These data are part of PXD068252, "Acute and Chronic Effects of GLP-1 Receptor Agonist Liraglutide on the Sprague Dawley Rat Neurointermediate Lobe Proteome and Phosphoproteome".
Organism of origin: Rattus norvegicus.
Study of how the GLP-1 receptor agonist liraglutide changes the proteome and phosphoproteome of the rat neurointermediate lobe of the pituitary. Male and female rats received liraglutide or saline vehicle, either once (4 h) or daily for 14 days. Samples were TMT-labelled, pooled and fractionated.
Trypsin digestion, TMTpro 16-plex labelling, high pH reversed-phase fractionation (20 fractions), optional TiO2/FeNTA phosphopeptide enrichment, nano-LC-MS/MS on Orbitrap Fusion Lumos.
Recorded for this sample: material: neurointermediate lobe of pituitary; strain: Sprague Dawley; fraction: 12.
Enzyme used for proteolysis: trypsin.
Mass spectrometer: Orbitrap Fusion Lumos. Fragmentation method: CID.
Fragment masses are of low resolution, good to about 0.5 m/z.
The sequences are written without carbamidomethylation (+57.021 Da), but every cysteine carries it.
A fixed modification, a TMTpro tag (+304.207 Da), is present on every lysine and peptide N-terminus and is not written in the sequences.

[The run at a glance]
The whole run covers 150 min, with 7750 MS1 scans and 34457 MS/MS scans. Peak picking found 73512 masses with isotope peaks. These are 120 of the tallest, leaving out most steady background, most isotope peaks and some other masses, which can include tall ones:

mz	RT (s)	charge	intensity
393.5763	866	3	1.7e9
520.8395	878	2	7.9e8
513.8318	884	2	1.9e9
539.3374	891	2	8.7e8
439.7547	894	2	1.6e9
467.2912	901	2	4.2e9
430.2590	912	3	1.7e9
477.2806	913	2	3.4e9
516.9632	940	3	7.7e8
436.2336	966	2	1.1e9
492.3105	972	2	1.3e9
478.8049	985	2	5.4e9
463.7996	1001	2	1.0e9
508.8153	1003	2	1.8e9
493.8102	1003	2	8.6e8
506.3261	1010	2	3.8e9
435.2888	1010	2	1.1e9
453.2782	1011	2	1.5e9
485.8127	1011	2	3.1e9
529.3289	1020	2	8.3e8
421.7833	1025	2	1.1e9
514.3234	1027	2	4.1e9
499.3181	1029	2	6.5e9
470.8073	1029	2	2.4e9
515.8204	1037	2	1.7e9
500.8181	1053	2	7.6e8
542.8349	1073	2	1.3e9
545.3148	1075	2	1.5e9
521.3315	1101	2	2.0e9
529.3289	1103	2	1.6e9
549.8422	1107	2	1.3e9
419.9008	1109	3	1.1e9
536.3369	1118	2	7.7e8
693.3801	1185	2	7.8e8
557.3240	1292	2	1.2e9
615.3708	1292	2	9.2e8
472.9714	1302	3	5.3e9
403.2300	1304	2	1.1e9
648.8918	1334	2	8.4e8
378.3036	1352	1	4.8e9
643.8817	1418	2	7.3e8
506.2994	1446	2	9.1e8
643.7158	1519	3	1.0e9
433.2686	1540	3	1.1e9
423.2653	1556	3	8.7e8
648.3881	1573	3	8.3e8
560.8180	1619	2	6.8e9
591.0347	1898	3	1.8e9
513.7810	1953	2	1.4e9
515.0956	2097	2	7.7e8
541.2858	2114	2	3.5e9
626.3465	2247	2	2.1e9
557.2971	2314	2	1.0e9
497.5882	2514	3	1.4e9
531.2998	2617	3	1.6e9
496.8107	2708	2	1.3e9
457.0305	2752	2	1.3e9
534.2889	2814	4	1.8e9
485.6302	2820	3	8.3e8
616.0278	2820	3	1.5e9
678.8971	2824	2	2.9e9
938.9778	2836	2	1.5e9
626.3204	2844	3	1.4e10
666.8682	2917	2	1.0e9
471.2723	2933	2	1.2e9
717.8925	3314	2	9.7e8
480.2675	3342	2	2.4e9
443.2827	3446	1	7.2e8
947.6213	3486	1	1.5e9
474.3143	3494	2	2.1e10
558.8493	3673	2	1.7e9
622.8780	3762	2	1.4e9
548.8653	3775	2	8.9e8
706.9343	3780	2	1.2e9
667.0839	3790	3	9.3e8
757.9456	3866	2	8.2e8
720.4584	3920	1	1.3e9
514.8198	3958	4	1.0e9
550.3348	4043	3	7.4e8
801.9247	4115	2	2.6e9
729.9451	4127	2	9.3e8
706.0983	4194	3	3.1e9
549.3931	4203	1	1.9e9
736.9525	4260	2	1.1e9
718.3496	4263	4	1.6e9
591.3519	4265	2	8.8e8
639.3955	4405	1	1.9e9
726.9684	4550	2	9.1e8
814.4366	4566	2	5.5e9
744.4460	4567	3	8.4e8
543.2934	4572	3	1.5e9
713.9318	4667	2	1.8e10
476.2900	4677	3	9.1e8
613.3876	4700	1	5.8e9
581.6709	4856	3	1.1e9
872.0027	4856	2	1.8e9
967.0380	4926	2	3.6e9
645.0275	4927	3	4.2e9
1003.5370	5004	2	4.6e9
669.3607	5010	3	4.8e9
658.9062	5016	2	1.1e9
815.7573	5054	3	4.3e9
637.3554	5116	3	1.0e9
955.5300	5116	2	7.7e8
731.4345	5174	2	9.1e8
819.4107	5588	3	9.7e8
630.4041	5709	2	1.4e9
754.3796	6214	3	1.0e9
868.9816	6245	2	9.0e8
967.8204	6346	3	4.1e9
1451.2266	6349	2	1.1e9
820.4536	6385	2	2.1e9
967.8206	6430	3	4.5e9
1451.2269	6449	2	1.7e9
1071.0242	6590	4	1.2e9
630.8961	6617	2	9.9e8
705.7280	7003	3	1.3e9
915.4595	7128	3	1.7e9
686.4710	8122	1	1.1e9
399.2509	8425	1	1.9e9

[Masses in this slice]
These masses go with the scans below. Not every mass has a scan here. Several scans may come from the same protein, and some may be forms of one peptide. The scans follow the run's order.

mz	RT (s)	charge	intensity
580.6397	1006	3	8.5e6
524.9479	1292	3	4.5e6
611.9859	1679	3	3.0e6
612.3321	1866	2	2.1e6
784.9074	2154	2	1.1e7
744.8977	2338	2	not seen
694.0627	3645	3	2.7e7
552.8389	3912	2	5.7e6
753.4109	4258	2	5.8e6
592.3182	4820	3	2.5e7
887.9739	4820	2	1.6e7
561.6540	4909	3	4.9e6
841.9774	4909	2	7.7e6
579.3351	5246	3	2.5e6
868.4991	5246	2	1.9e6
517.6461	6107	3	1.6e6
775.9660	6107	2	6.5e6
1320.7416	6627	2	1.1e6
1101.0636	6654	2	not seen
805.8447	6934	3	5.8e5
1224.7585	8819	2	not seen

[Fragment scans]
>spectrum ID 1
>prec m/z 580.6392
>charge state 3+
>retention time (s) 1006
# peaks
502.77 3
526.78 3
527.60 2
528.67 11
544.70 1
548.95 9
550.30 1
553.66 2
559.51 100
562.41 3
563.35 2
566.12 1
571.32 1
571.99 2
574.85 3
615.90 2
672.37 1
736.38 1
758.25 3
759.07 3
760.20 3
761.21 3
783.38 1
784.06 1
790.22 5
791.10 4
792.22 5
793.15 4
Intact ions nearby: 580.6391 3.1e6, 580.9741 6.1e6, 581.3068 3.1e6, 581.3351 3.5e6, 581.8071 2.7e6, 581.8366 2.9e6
What it could be:
1) VAQSTGRPEM[+15.9949]STR - 90%
Fragment assignments:
| m/z | ion |
|---|---|
| 502.77 | b7++ |

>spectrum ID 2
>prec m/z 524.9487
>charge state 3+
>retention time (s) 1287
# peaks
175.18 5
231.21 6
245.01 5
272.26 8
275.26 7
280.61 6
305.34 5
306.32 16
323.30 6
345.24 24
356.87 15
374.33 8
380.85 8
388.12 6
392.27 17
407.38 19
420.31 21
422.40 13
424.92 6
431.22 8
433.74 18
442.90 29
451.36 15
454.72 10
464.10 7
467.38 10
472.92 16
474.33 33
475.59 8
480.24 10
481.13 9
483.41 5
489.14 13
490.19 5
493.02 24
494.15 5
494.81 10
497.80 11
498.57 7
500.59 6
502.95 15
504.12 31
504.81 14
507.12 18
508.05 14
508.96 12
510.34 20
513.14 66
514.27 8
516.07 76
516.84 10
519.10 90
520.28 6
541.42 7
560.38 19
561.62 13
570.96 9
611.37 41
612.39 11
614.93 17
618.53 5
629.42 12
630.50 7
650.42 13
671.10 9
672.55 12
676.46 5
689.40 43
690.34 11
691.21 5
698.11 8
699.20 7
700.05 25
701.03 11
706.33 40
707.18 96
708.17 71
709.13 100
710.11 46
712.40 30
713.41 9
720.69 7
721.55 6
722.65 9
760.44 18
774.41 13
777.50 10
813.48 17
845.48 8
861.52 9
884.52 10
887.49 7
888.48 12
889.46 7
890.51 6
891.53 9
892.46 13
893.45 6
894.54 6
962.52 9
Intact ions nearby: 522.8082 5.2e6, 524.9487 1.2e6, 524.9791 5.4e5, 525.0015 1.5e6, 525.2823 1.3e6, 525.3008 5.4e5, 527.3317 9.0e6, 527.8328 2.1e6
What it could be:
1) SPAEATTHEAVR - 99%
Fragment assignments:
| m/z | ion |
|---|---|
| 175.18 | y1 |
| 306.32 | y5++ |
| 345.24 | y3 |
| 356.87 | y6++ |
| 392.27 | b1 |
| 407.38 | y7++ |
| 422.40 | b6-H2O++ |
| 431.22 | b6++ |
| 442.90 | y8++ |
| 472.92 | b7-H2O++ |
| 474.33 | y4 |
| 519.10 | p-H2O+++ |
| 560.38 | b3 |
| 611.37 | y5 |
| 612.39 | y5 isotope |
| 614.93 | b9++ |
| 650.42 | b10++ |
| 689.40 | b4 |
| 690.34 | b4 isotope |
| 700.05 | b11++ |
| 712.40 | y6 |
| 713.41 | y6 isotope |
| 760.44 | b5 |
| 813.48 | y7 |
| 861.52 | b6 |
| 884.52 | y8 |
| 962.52 | b7 |

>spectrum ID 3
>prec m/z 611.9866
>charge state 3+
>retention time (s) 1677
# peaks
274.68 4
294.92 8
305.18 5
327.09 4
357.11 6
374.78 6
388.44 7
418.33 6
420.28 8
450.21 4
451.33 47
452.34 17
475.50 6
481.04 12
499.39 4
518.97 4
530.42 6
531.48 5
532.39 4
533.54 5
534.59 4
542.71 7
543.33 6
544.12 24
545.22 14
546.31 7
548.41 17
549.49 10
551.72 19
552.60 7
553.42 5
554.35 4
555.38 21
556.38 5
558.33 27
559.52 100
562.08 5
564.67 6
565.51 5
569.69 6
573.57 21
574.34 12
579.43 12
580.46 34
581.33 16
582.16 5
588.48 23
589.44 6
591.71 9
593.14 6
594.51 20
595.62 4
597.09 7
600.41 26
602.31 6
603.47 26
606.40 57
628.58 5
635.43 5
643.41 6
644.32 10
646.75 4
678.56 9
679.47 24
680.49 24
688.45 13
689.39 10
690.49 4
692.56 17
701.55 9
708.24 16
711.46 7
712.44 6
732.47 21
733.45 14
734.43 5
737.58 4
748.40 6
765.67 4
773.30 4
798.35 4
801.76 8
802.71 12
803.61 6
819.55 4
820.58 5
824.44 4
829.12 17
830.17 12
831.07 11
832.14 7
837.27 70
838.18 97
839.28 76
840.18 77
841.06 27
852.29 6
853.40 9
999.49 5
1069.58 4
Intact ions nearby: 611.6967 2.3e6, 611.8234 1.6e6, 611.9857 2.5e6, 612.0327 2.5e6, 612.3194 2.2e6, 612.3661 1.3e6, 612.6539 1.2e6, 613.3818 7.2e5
What it could be:
1) SGVYSSNSCHK - 90%
Fragment assignments:
| m/z | ion |
|---|---|
| 294.92 | y2++ |
| 451.33 | y1 |
| 452.34 | y1 isotope |
| 518.97 | y6++ |
| 530.42 | b3-H2O |
| 544.12 | b8++ |
| 548.41 | b3 |
| 588.48 | y2 |
| 589.44 | y2 isotope |
| 606.40 | p-H2O+++ |
| 692.56 | b10++ |
| 711.46 | b4 |
| 748.40 | y3 |
| 798.35 | b5 |
| 999.49 | b7 |

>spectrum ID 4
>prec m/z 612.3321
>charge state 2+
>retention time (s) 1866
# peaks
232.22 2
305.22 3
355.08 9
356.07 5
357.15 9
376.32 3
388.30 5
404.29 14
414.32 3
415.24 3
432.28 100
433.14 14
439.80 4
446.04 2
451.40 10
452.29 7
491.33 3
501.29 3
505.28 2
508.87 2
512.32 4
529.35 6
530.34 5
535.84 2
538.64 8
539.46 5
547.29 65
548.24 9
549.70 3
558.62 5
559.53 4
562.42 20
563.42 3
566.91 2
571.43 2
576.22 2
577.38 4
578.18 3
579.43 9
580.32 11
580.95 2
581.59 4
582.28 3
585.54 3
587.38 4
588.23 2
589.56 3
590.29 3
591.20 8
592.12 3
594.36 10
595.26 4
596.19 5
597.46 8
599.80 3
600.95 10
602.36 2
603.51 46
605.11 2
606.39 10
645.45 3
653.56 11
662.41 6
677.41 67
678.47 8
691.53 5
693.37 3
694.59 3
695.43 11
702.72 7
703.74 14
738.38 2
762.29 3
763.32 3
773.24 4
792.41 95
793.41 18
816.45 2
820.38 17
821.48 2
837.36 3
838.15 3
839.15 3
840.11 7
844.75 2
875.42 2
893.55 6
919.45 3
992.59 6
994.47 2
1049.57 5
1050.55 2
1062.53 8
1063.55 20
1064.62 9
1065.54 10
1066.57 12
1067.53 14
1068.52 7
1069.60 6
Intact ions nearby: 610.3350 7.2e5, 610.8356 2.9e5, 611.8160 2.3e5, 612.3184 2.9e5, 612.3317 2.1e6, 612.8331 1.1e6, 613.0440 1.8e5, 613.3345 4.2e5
What it could be:
1) VSADN[+0.9840]TVGR - 99%
Fragment assignments:
| m/z | ion |
|---|---|
| 232.22 | y2 |
| 376.32 | a1 |
| 404.29 | b1 |
| 414.32 | y4-H2O |
| 432.28 | y4 |
| 433.14 | y4 isotope |
| 491.33 | b2 |
| 529.35 | y5-H2O |
| 547.29 | y5 |
| 548.24 | y5 isotope |
| 562.42 | b3 |
| 563.42 | b3 isotope |
| 603.51 | p-H2O++ |
| 662.41 | y6 |
| 677.41 | b4 |
| 678.47 | b4 isotope |
| 792.41 | b5 |
| 793.41 | b5 isotope |
| 820.38 | y8 |
| 821.48 | y8 isotope |
| 875.42 | b6-H2O |
| 893.55 | b6 |
| 992.59 | b7 |
| 1049.57 | b8 |
| 1050.55 | b8 isotope |

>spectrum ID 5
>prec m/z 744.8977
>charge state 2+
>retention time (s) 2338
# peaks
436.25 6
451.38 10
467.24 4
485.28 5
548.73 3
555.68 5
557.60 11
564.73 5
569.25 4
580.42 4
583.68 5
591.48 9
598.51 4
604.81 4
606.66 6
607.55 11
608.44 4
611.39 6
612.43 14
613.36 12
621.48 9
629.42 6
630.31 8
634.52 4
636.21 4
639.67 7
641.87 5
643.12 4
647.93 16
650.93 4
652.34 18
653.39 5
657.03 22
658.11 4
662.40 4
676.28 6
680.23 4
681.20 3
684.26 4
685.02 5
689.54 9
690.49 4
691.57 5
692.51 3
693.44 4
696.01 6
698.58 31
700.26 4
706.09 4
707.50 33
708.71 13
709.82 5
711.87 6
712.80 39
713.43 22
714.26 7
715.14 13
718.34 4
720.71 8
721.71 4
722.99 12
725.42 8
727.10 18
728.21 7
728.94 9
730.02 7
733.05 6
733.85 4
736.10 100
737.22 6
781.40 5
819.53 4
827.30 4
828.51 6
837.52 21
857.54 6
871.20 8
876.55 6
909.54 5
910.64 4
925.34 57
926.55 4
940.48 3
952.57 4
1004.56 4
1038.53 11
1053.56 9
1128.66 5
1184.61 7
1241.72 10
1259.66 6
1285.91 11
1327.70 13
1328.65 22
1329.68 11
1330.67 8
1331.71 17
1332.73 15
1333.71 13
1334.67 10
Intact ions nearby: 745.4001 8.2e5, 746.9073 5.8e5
What it could be:
1) MTDEQEK - 99%
Fragment assignments:
| m/z | ion |
|---|---|
| 436.25 | b1 |
| 451.38 | y1 |
| 580.42 | y2 |
| 652.34 | b3 |
| 653.39 | b3 isotope |
| 736.10 | p-H2O++ |
| 781.40 | b4 |
| 819.53 | y4-H2O |
| 837.52 | y4 |
| 909.54 | b5 |
| 910.64 | b5 isotope |
| 952.57 | y5 |
| 1038.53 | b6 |
| 1053.56 | y6 |

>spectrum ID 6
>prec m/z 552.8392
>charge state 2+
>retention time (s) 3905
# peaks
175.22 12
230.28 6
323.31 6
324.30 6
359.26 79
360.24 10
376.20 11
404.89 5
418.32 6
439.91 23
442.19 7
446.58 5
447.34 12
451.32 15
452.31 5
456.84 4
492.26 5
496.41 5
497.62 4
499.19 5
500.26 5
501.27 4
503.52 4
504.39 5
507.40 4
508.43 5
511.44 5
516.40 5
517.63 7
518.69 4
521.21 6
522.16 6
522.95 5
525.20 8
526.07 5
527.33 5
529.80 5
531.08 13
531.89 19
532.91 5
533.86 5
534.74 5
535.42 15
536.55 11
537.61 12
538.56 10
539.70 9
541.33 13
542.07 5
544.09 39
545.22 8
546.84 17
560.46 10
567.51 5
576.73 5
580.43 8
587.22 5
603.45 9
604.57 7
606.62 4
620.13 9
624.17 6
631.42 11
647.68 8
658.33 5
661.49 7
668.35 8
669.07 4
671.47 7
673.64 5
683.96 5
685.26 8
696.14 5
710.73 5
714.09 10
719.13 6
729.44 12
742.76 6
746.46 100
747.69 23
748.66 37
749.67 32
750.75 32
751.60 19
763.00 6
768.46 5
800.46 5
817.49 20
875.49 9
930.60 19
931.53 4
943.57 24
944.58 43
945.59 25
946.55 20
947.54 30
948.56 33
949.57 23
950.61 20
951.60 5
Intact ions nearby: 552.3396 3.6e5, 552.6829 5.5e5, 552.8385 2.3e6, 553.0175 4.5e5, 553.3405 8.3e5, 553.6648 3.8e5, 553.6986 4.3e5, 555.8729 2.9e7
What it could be:
1) AALADALR - 98%
Fragment assignments:
| m/z | ion |
|---|---|
| 175.22 | y1 |
| 359.26 | y3 |
| 360.24 | y3 isotope |
| 376.20 | b1 |
| 447.34 | b2 |
| 527.33 | y5-H2O |
| 544.09 | p-H2O++ |
| 560.46 | b3 |
| 631.42 | b4 |
| 658.33 | y6 |
| 729.44 | y7 |
| 746.46 | b5 |
| 817.49 | b6 |
| 930.60 | b7 |
| 931.53 | b7 isotope |

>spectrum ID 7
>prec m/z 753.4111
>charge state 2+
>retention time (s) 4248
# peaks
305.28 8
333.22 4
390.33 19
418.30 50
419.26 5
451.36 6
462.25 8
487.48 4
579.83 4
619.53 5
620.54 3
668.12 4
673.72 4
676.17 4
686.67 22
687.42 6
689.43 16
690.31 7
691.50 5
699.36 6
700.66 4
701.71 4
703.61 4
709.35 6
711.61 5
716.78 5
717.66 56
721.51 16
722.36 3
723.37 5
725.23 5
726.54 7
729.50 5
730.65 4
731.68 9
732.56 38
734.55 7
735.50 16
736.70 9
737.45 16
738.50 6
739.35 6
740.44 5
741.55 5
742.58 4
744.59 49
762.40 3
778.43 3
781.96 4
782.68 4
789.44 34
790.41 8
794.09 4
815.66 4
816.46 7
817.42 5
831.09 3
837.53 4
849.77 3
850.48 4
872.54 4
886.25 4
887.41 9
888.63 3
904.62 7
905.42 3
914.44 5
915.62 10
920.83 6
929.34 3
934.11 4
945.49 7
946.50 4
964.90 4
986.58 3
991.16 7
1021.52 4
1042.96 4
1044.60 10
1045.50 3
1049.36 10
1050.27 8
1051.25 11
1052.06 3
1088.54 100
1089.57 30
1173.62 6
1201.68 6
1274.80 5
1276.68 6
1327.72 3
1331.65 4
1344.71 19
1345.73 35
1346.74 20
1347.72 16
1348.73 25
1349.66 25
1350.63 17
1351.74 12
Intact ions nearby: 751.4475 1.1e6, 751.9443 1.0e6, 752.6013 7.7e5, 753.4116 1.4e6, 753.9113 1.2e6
What it could be:
1) LPSDVVEESAR - 99%
Fragment assignments:
| m/z | ion |
|---|---|
| 333.22 | y3 |
| 390.33 | a1 |
| 418.30 | b1 |
| 419.26 | b1 isotope |
| 462.25 | y4 |
| 689.43 | a4 |
| 699.36 | b4-H2O |
| 744.59 | p-H2O++ |
| 789.44 | y7 |
| 790.41 | y7 isotope |
| 816.46 | b5 |
| 887.41 | y8-NH3 |
| 915.62 | b6 |
| 1044.60 | b7 |
| 1045.50 | b7 isotope |
| 1088.54 | y10 |
| 1089.57 | y10 isotope |
| 1173.62 | b8 |
| 1331.65 | b10 |

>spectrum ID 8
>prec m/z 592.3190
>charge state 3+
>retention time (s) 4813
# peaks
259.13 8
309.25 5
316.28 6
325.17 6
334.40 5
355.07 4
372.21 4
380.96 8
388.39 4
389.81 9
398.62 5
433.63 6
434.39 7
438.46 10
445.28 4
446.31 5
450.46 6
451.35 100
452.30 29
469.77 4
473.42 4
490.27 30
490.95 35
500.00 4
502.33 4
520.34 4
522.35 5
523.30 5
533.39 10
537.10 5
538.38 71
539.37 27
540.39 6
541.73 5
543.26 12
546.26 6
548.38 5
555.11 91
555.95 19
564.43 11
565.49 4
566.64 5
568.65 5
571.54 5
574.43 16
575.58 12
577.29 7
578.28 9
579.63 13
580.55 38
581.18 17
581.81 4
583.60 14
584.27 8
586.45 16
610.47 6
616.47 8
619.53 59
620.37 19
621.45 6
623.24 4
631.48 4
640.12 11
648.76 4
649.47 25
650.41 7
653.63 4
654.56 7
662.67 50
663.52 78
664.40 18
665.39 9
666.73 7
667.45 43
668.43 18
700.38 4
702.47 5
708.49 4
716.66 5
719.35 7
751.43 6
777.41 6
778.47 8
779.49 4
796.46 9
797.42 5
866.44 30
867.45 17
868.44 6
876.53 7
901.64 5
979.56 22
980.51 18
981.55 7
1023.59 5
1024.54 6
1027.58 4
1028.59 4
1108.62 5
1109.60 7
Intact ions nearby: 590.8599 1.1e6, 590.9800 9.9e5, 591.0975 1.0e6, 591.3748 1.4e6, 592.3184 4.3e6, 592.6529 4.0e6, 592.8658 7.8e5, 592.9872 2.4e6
What it could be:
1) EVMSDLEESK - 99%
Fragment assignments:
| m/z | ion |
|---|---|
| 451.35 | y1 |
| 452.30 | y1 isotope |
| 490.27 | b6++ |
| 520.34 | y2-H2O |
| 533.39 | b2 |
| 538.38 | y2 |
| 539.37 | y2 isotope |
| 555.11 | b7++ |
| 586.45 | p-H2O+++ |
| 619.53 | b8++ |
| 649.47 | y3-H2O |
| 662.67 | b9++ |
| 667.45 | y3 |
| 668.43 | y3 isotope |
| 751.43 | b4 |
| 778.47 | y4-H2O |
| 796.46 | y4 |
| 797.42 | y4 isotope |
| 866.44 | b5 |
| 867.45 | b5 isotope |
| 979.56 | b6 |
| 1024.54 | y6 |
| 1108.62 | b7 |

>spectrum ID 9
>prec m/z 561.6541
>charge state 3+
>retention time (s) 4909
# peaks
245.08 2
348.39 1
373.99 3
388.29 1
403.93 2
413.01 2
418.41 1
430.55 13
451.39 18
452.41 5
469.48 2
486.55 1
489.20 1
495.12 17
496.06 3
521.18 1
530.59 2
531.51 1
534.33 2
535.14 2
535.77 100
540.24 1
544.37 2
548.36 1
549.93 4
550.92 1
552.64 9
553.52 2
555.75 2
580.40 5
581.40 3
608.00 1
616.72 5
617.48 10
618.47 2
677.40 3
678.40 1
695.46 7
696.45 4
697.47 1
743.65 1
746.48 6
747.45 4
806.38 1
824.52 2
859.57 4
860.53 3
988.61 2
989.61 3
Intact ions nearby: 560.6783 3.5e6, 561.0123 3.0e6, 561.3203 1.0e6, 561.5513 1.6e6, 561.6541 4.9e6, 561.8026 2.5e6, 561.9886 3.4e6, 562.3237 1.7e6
What it could be:
1) LAQELEDEK - 99%
Fragment assignments:
| m/z | ion |
|---|---|
| 373.99 | b4++ |
| 403.93 | y4-H2O++ |
| 430.55 | b5++ |
| 451.39 | y1 |
| 452.41 | y1 isotope |
| 469.48 | y5++ |
| 495.12 | b6++ |
| 552.64 | b7++ |
| 555.75 | p-H2O+++ |
| 580.40 | y2 |
| 581.40 | y2 isotope |
| 617.48 | b3 |
| 618.47 | b3 isotope |
| 677.40 | y3-H2O |
| 678.40 | y3-H2O isotope |
| 695.46 | y3 |
| 746.48 | b4 |
| 747.45 | b4 isotope |
| 824.52 | y4 |
| 859.57 | b5 |
| 988.61 | b6 |

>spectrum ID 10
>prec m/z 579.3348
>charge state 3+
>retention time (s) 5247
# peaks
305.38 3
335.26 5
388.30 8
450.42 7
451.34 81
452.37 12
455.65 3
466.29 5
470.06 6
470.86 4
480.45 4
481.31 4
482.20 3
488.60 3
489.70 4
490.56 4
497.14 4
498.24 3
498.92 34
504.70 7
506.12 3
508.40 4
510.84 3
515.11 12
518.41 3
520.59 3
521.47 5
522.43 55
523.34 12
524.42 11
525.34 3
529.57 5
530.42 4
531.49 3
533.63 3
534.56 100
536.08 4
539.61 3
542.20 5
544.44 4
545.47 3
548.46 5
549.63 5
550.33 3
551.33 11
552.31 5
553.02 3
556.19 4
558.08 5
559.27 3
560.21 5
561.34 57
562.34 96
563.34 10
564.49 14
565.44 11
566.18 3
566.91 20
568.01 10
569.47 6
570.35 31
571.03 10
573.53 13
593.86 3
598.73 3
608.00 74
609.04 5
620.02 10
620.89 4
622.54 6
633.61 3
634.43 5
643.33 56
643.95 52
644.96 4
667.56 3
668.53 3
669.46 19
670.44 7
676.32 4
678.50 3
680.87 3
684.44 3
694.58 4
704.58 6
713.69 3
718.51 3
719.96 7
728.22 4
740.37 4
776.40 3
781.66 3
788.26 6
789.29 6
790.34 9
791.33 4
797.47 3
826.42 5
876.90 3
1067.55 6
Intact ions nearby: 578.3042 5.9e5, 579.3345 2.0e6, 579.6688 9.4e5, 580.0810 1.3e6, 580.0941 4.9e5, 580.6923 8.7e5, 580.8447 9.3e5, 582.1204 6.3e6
What it could be:
1) YTQELGAFAK - 90%
Fragment assignments:
| m/z | ion |
|---|---|
| 451.34 | y1 |
| 452.37 | y1 isotope |
| 498.92 | b6++ |
| 522.43 | y2 |
| 523.34 | y2 isotope |
| 534.56 | b7++ |
| 551.33 | b2-H2O |
| 552.31 | b2-H2O isotope |
| 569.47 | b2 |
| 573.53 | p-H2O+++ |
| 608.00 | b8++ |
| 643.33 | b9++ |
| 669.46 | y3 |
| 670.44 | y3 isotope |
| 797.47 | y5 |
| 826.42 | b4 |
| 1067.55 | b7 |

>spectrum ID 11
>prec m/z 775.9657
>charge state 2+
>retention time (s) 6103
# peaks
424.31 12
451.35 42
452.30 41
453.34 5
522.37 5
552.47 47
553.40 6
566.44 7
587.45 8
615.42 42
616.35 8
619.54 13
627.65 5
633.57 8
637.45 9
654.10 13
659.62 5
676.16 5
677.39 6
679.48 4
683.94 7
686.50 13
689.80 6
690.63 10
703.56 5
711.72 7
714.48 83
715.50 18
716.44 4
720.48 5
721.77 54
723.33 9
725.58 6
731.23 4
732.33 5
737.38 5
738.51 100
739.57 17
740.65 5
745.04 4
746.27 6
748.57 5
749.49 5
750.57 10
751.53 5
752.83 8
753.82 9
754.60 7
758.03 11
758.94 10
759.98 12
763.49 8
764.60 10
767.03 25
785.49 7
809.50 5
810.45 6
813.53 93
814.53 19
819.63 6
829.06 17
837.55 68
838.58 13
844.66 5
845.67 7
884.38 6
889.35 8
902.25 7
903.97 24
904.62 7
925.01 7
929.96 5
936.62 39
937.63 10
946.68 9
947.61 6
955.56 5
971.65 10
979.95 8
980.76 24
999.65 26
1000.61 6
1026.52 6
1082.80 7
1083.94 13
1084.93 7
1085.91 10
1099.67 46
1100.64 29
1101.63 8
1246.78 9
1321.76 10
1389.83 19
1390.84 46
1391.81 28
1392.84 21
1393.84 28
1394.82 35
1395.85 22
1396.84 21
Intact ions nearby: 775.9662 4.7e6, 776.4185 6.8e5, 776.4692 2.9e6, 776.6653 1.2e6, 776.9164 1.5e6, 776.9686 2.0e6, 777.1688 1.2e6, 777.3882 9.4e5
What it could be:
1) FYVVWTK - 99%
Fragment assignments:
| m/z | ion |
|---|---|
| 424.31 | a1 |
| 451.35 | y1 |
| 552.47 | y2 |
| 553.40 | y2 isotope |
| 587.45 | a2 |
| 615.42 | b2 |
| 616.35 | b2 isotope |
| 686.50 | a3 |
| 714.48 | b3 |
| 715.50 | b3 isotope |
| 720.48 | y3-H2O |
| 738.51 | y3 |
| 739.57 | y3 isotope |
| 767.03 | p-H2O++ |
| 785.49 | a4 |
| 813.53 | b4 |
| 814.53 | b4 isotope |
| 819.63 | y4-H2O |
| 837.55 | y4 |
| 838.58 | y4 isotope |
| 936.62 | y5 |
| 937.63 | y5 isotope |
| 971.65 | a5 |
| 999.65 | b5 |
| 1000.61 | b5 isotope |
| 1099.67 | y6 |

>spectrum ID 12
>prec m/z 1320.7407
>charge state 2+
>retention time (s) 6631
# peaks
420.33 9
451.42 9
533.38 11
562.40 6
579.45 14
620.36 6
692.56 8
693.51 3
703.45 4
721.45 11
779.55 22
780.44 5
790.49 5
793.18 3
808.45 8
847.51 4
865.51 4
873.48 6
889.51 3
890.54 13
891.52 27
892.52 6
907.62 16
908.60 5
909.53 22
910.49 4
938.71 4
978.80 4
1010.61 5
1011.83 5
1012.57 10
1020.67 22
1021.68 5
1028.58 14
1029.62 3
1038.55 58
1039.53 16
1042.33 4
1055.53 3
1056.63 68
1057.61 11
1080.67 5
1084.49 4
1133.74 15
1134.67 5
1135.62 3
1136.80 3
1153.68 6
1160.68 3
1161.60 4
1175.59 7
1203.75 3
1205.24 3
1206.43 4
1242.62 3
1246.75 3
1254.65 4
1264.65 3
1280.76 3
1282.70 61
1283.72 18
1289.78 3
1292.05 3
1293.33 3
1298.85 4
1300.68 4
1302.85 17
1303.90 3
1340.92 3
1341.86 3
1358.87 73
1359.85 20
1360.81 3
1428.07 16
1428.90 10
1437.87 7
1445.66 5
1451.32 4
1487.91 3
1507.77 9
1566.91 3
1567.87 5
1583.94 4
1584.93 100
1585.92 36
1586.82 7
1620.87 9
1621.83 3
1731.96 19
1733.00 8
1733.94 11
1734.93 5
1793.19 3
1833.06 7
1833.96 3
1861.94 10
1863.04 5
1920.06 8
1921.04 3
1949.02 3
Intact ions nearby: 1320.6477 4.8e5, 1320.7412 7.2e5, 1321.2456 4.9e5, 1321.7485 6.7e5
What it could be:
1) DISTSTFPEPQLLQSIQK - 99%
Fragment assignments:
| m/z | ion |
|---|---|
| 420.33 | b1 |
| 451.42 | y1 |
| 533.38 | b2 |
| 562.40 | y2-NH3 |
| 579.45 | y2 |
| 620.36 | b3 |
| 692.56 | y3 |
| 703.45 | b4-H2O |
| 721.45 | b4 |
| 779.55 | y4 |
| 790.49 | b5-H2O |
| 793.18 | y11++ |
| 808.45 | b5 |
| 889.51 | y5-H2O |
| 890.54 | y5-NH3 |
| 891.52 | b6-H2O |
| 907.62 | y5 |
| 908.60 | y5 isotope |
| 909.53 | b6 |
| 910.49 | b6 isotope |
| 1020.67 | y6 |
| 1021.68 | y6 isotope |
| 1028.58 | a7 |
| 1038.55 | b7-H2O |
| 1039.53 | b7-H2O isotope |
| 1056.63 | b7 |
| 1057.61 | b7 isotope |
| 1133.74 | y7 |
| 1134.67 | y7 isotope |
| 1153.68 | b8 |
| 1254.65 | a9 |
| 1264.65 | b9-H2O |
| 1282.70 | b9 |
| 1283.72 | b9 isotope |
| 1340.92 | y9-H2O |
| 1341.86 | y9-NH3 |
| 1358.87 | y9 |
| 1359.85 | y9 isotope |
| 1487.91 | y10 |
| 1507.77 | b11 |
| 1566.91 | y11-H2O |
| 1567.87 | y11-NH3 |
| 1584.93 | y11 |
| 1585.92 | y11 isotope |
| 1620.87 | b12 |
| 1621.83 | b12 isotope |
| 1731.96 | y12 |
| 1733.00 | y12 isotope |
| 1733.94 | b13 |
| 1734.93 | b13 isotope |
| 1833.06 | y13 |
| 1833.96 | y13 isotope |
| 1861.94 | b14 |
| 1863.04 | b14 isotope |
| 1920.06 | y14 |
| 1949.02 | b15 |

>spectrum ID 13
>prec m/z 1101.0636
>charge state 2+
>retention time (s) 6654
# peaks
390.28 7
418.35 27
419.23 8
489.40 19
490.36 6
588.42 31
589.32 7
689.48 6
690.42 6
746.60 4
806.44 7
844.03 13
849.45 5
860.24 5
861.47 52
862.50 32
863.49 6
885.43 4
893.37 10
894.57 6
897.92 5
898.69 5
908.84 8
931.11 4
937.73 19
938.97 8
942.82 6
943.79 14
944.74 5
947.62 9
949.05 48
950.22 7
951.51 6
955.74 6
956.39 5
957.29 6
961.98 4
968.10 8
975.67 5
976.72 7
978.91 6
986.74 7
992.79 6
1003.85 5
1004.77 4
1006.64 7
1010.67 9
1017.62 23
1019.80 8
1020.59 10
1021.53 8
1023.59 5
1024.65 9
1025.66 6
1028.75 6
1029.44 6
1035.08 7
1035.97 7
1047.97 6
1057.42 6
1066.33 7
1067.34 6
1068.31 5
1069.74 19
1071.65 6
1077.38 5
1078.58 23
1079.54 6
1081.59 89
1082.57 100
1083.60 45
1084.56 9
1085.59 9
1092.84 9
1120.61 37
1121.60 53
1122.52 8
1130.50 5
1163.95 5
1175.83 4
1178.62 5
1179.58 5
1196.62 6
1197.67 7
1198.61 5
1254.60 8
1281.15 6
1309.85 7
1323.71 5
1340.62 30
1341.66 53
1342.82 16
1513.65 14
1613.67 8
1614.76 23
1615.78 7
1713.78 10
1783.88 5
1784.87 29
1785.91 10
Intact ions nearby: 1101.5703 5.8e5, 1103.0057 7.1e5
What it could be:
1) IAVTGDSGN[+0.9840]GMSSFVNALR - 98%
Fragment assignments:
| m/z | ion |
|---|---|
| 390.28 | a1 |
| 418.35 | b1 |
| 419.23 | b1 isotope |
| 489.40 | b2 |
| 490.36 | b2 isotope |
| 588.42 | b3 |
| 589.32 | b3 isotope |
| 689.48 | b4 |
| 746.60 | b5 |
| 806.44 | y7 |
| 861.47 | b6 |
| 862.50 | b6 isotope |
| 893.37 | y8 |
| 894.57 | y8 isotope |
| 1024.65 | y9 |
| 1025.66 | y9 isotope |
| 1081.59 | y10 |
| 1092.84 | p-NH3++ |
| 1120.61 | b9 |
| 1178.62 | y11-H2O |
| 1179.58 | y11-NH3 |
| 1196.62 | y11 |
| 1323.71 | y13-NH3 |
| 1340.62 | y13 |
| 1613.67 | y16 |
| 1783.88 | y18 |

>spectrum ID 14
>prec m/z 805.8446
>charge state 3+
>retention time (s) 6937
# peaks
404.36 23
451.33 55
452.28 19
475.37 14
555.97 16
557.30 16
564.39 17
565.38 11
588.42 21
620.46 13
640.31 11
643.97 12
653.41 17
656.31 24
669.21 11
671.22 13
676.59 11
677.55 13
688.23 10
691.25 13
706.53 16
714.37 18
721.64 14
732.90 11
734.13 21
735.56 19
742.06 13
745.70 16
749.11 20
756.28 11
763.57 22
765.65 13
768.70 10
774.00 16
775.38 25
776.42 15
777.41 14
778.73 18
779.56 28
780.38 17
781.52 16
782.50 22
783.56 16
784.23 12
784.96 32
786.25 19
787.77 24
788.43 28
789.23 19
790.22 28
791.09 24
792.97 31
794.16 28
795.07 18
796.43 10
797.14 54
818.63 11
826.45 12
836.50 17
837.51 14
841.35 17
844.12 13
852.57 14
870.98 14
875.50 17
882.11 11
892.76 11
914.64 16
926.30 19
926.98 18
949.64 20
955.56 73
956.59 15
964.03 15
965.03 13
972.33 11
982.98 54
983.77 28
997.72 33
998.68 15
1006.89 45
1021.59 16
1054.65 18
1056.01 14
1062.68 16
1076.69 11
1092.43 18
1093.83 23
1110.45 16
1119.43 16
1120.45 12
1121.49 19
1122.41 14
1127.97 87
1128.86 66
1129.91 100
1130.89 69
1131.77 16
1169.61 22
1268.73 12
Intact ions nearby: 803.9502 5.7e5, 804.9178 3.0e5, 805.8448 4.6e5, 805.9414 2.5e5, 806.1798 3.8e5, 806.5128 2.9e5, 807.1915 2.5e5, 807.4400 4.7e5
What it could be:
1) VAIFTLINEINKK - 99%
Fragment assignments:
| m/z | ion |
|---|---|
| 404.36 | b1 |
| 451.33 | y1 |
| 452.28 | y1 isotope |
| 475.37 | b2 or b6++ |
| 588.42 | b3 |
| 653.41 | b9++ |
| 677.55 | y6++ |
| 734.13 | y7++ |
| 735.56 | b4 |
| 836.50 | b5 |
| 841.35 | y9++ |
| 914.64 | y10++ |
| 949.64 | b6 |
| 982.98 | b12++ |
| 997.72 | y3 |
| 998.68 | y3 isotope |
| 1006.89 | y12++ |
| 1062.68 | b7 |

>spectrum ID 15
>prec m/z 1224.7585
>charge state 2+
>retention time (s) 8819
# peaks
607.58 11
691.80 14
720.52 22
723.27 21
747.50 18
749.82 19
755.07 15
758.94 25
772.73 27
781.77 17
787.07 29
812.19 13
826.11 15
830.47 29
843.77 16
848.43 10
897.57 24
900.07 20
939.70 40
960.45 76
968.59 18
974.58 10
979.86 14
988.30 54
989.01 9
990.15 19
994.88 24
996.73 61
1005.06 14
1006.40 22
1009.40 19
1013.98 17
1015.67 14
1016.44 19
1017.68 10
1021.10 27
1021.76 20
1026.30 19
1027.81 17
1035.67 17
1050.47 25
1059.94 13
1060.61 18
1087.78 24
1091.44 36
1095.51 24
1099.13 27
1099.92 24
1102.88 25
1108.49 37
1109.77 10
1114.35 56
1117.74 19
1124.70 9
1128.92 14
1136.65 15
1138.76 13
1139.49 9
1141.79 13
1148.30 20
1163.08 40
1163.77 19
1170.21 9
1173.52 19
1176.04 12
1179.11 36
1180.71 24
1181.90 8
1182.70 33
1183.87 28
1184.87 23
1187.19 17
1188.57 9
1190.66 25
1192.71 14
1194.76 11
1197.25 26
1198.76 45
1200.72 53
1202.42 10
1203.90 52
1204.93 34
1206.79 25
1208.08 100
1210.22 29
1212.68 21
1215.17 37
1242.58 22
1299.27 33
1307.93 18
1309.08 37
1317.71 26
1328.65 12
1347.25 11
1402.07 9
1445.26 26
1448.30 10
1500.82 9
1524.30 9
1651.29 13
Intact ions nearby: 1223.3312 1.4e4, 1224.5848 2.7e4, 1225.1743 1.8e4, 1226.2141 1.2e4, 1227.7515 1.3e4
What it could be: not identified

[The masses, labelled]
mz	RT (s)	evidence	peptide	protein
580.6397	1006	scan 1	VAQSTGRPEM[+15.9949]STR	Igtp
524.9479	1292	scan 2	SPAEATTHEAVR	Pde12
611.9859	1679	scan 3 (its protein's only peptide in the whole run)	SGVYSSNSCHK	Ctsh (rests on one peptide)
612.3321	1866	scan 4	VSADN[+0.9840]TVGR	Eif3f
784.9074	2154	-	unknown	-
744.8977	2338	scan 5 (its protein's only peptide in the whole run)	MTDEQEK	Sox9 (rests on one peptide)
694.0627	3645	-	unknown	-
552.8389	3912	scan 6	AALADALR	Eml2
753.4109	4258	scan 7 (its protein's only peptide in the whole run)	LPSDVVEESAR	A2m (rests on one peptide)
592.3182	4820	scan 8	EVMSDLEESK	Ampd2
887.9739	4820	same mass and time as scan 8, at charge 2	EVMSDLEESK	Ampd2
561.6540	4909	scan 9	LAQELEDEK	Pgm3
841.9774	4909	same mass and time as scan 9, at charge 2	LAQELEDEK	Pgm3
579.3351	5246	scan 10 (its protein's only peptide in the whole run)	YTQELGAFAK	Clcn2 (rests on one peptide)
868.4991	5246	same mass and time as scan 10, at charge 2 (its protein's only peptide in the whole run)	YTQELGAFAK	Clcn2 (rests on one peptide)
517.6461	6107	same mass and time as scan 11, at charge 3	FYVVWTK	Igtp
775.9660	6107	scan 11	FYVVWTK	Igtp
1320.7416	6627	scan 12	DISTSTFPEPQLLQSIQK	Igtp
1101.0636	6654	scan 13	IAVTGDSGN[+0.9840]GMSSFVNALR	Igtp
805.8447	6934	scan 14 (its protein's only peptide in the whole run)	VAIFTLINEINKK	Trim33 (rests on one peptide)
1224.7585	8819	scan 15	unknown	-

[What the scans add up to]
- Scans 1, 11, 12 and 13: 4 peptides of Ac2-233 (Igtp, Q7TPJ1). These scans cover residues 596-614, 702-708, 712-729 and 840-852 of its 1431 residues.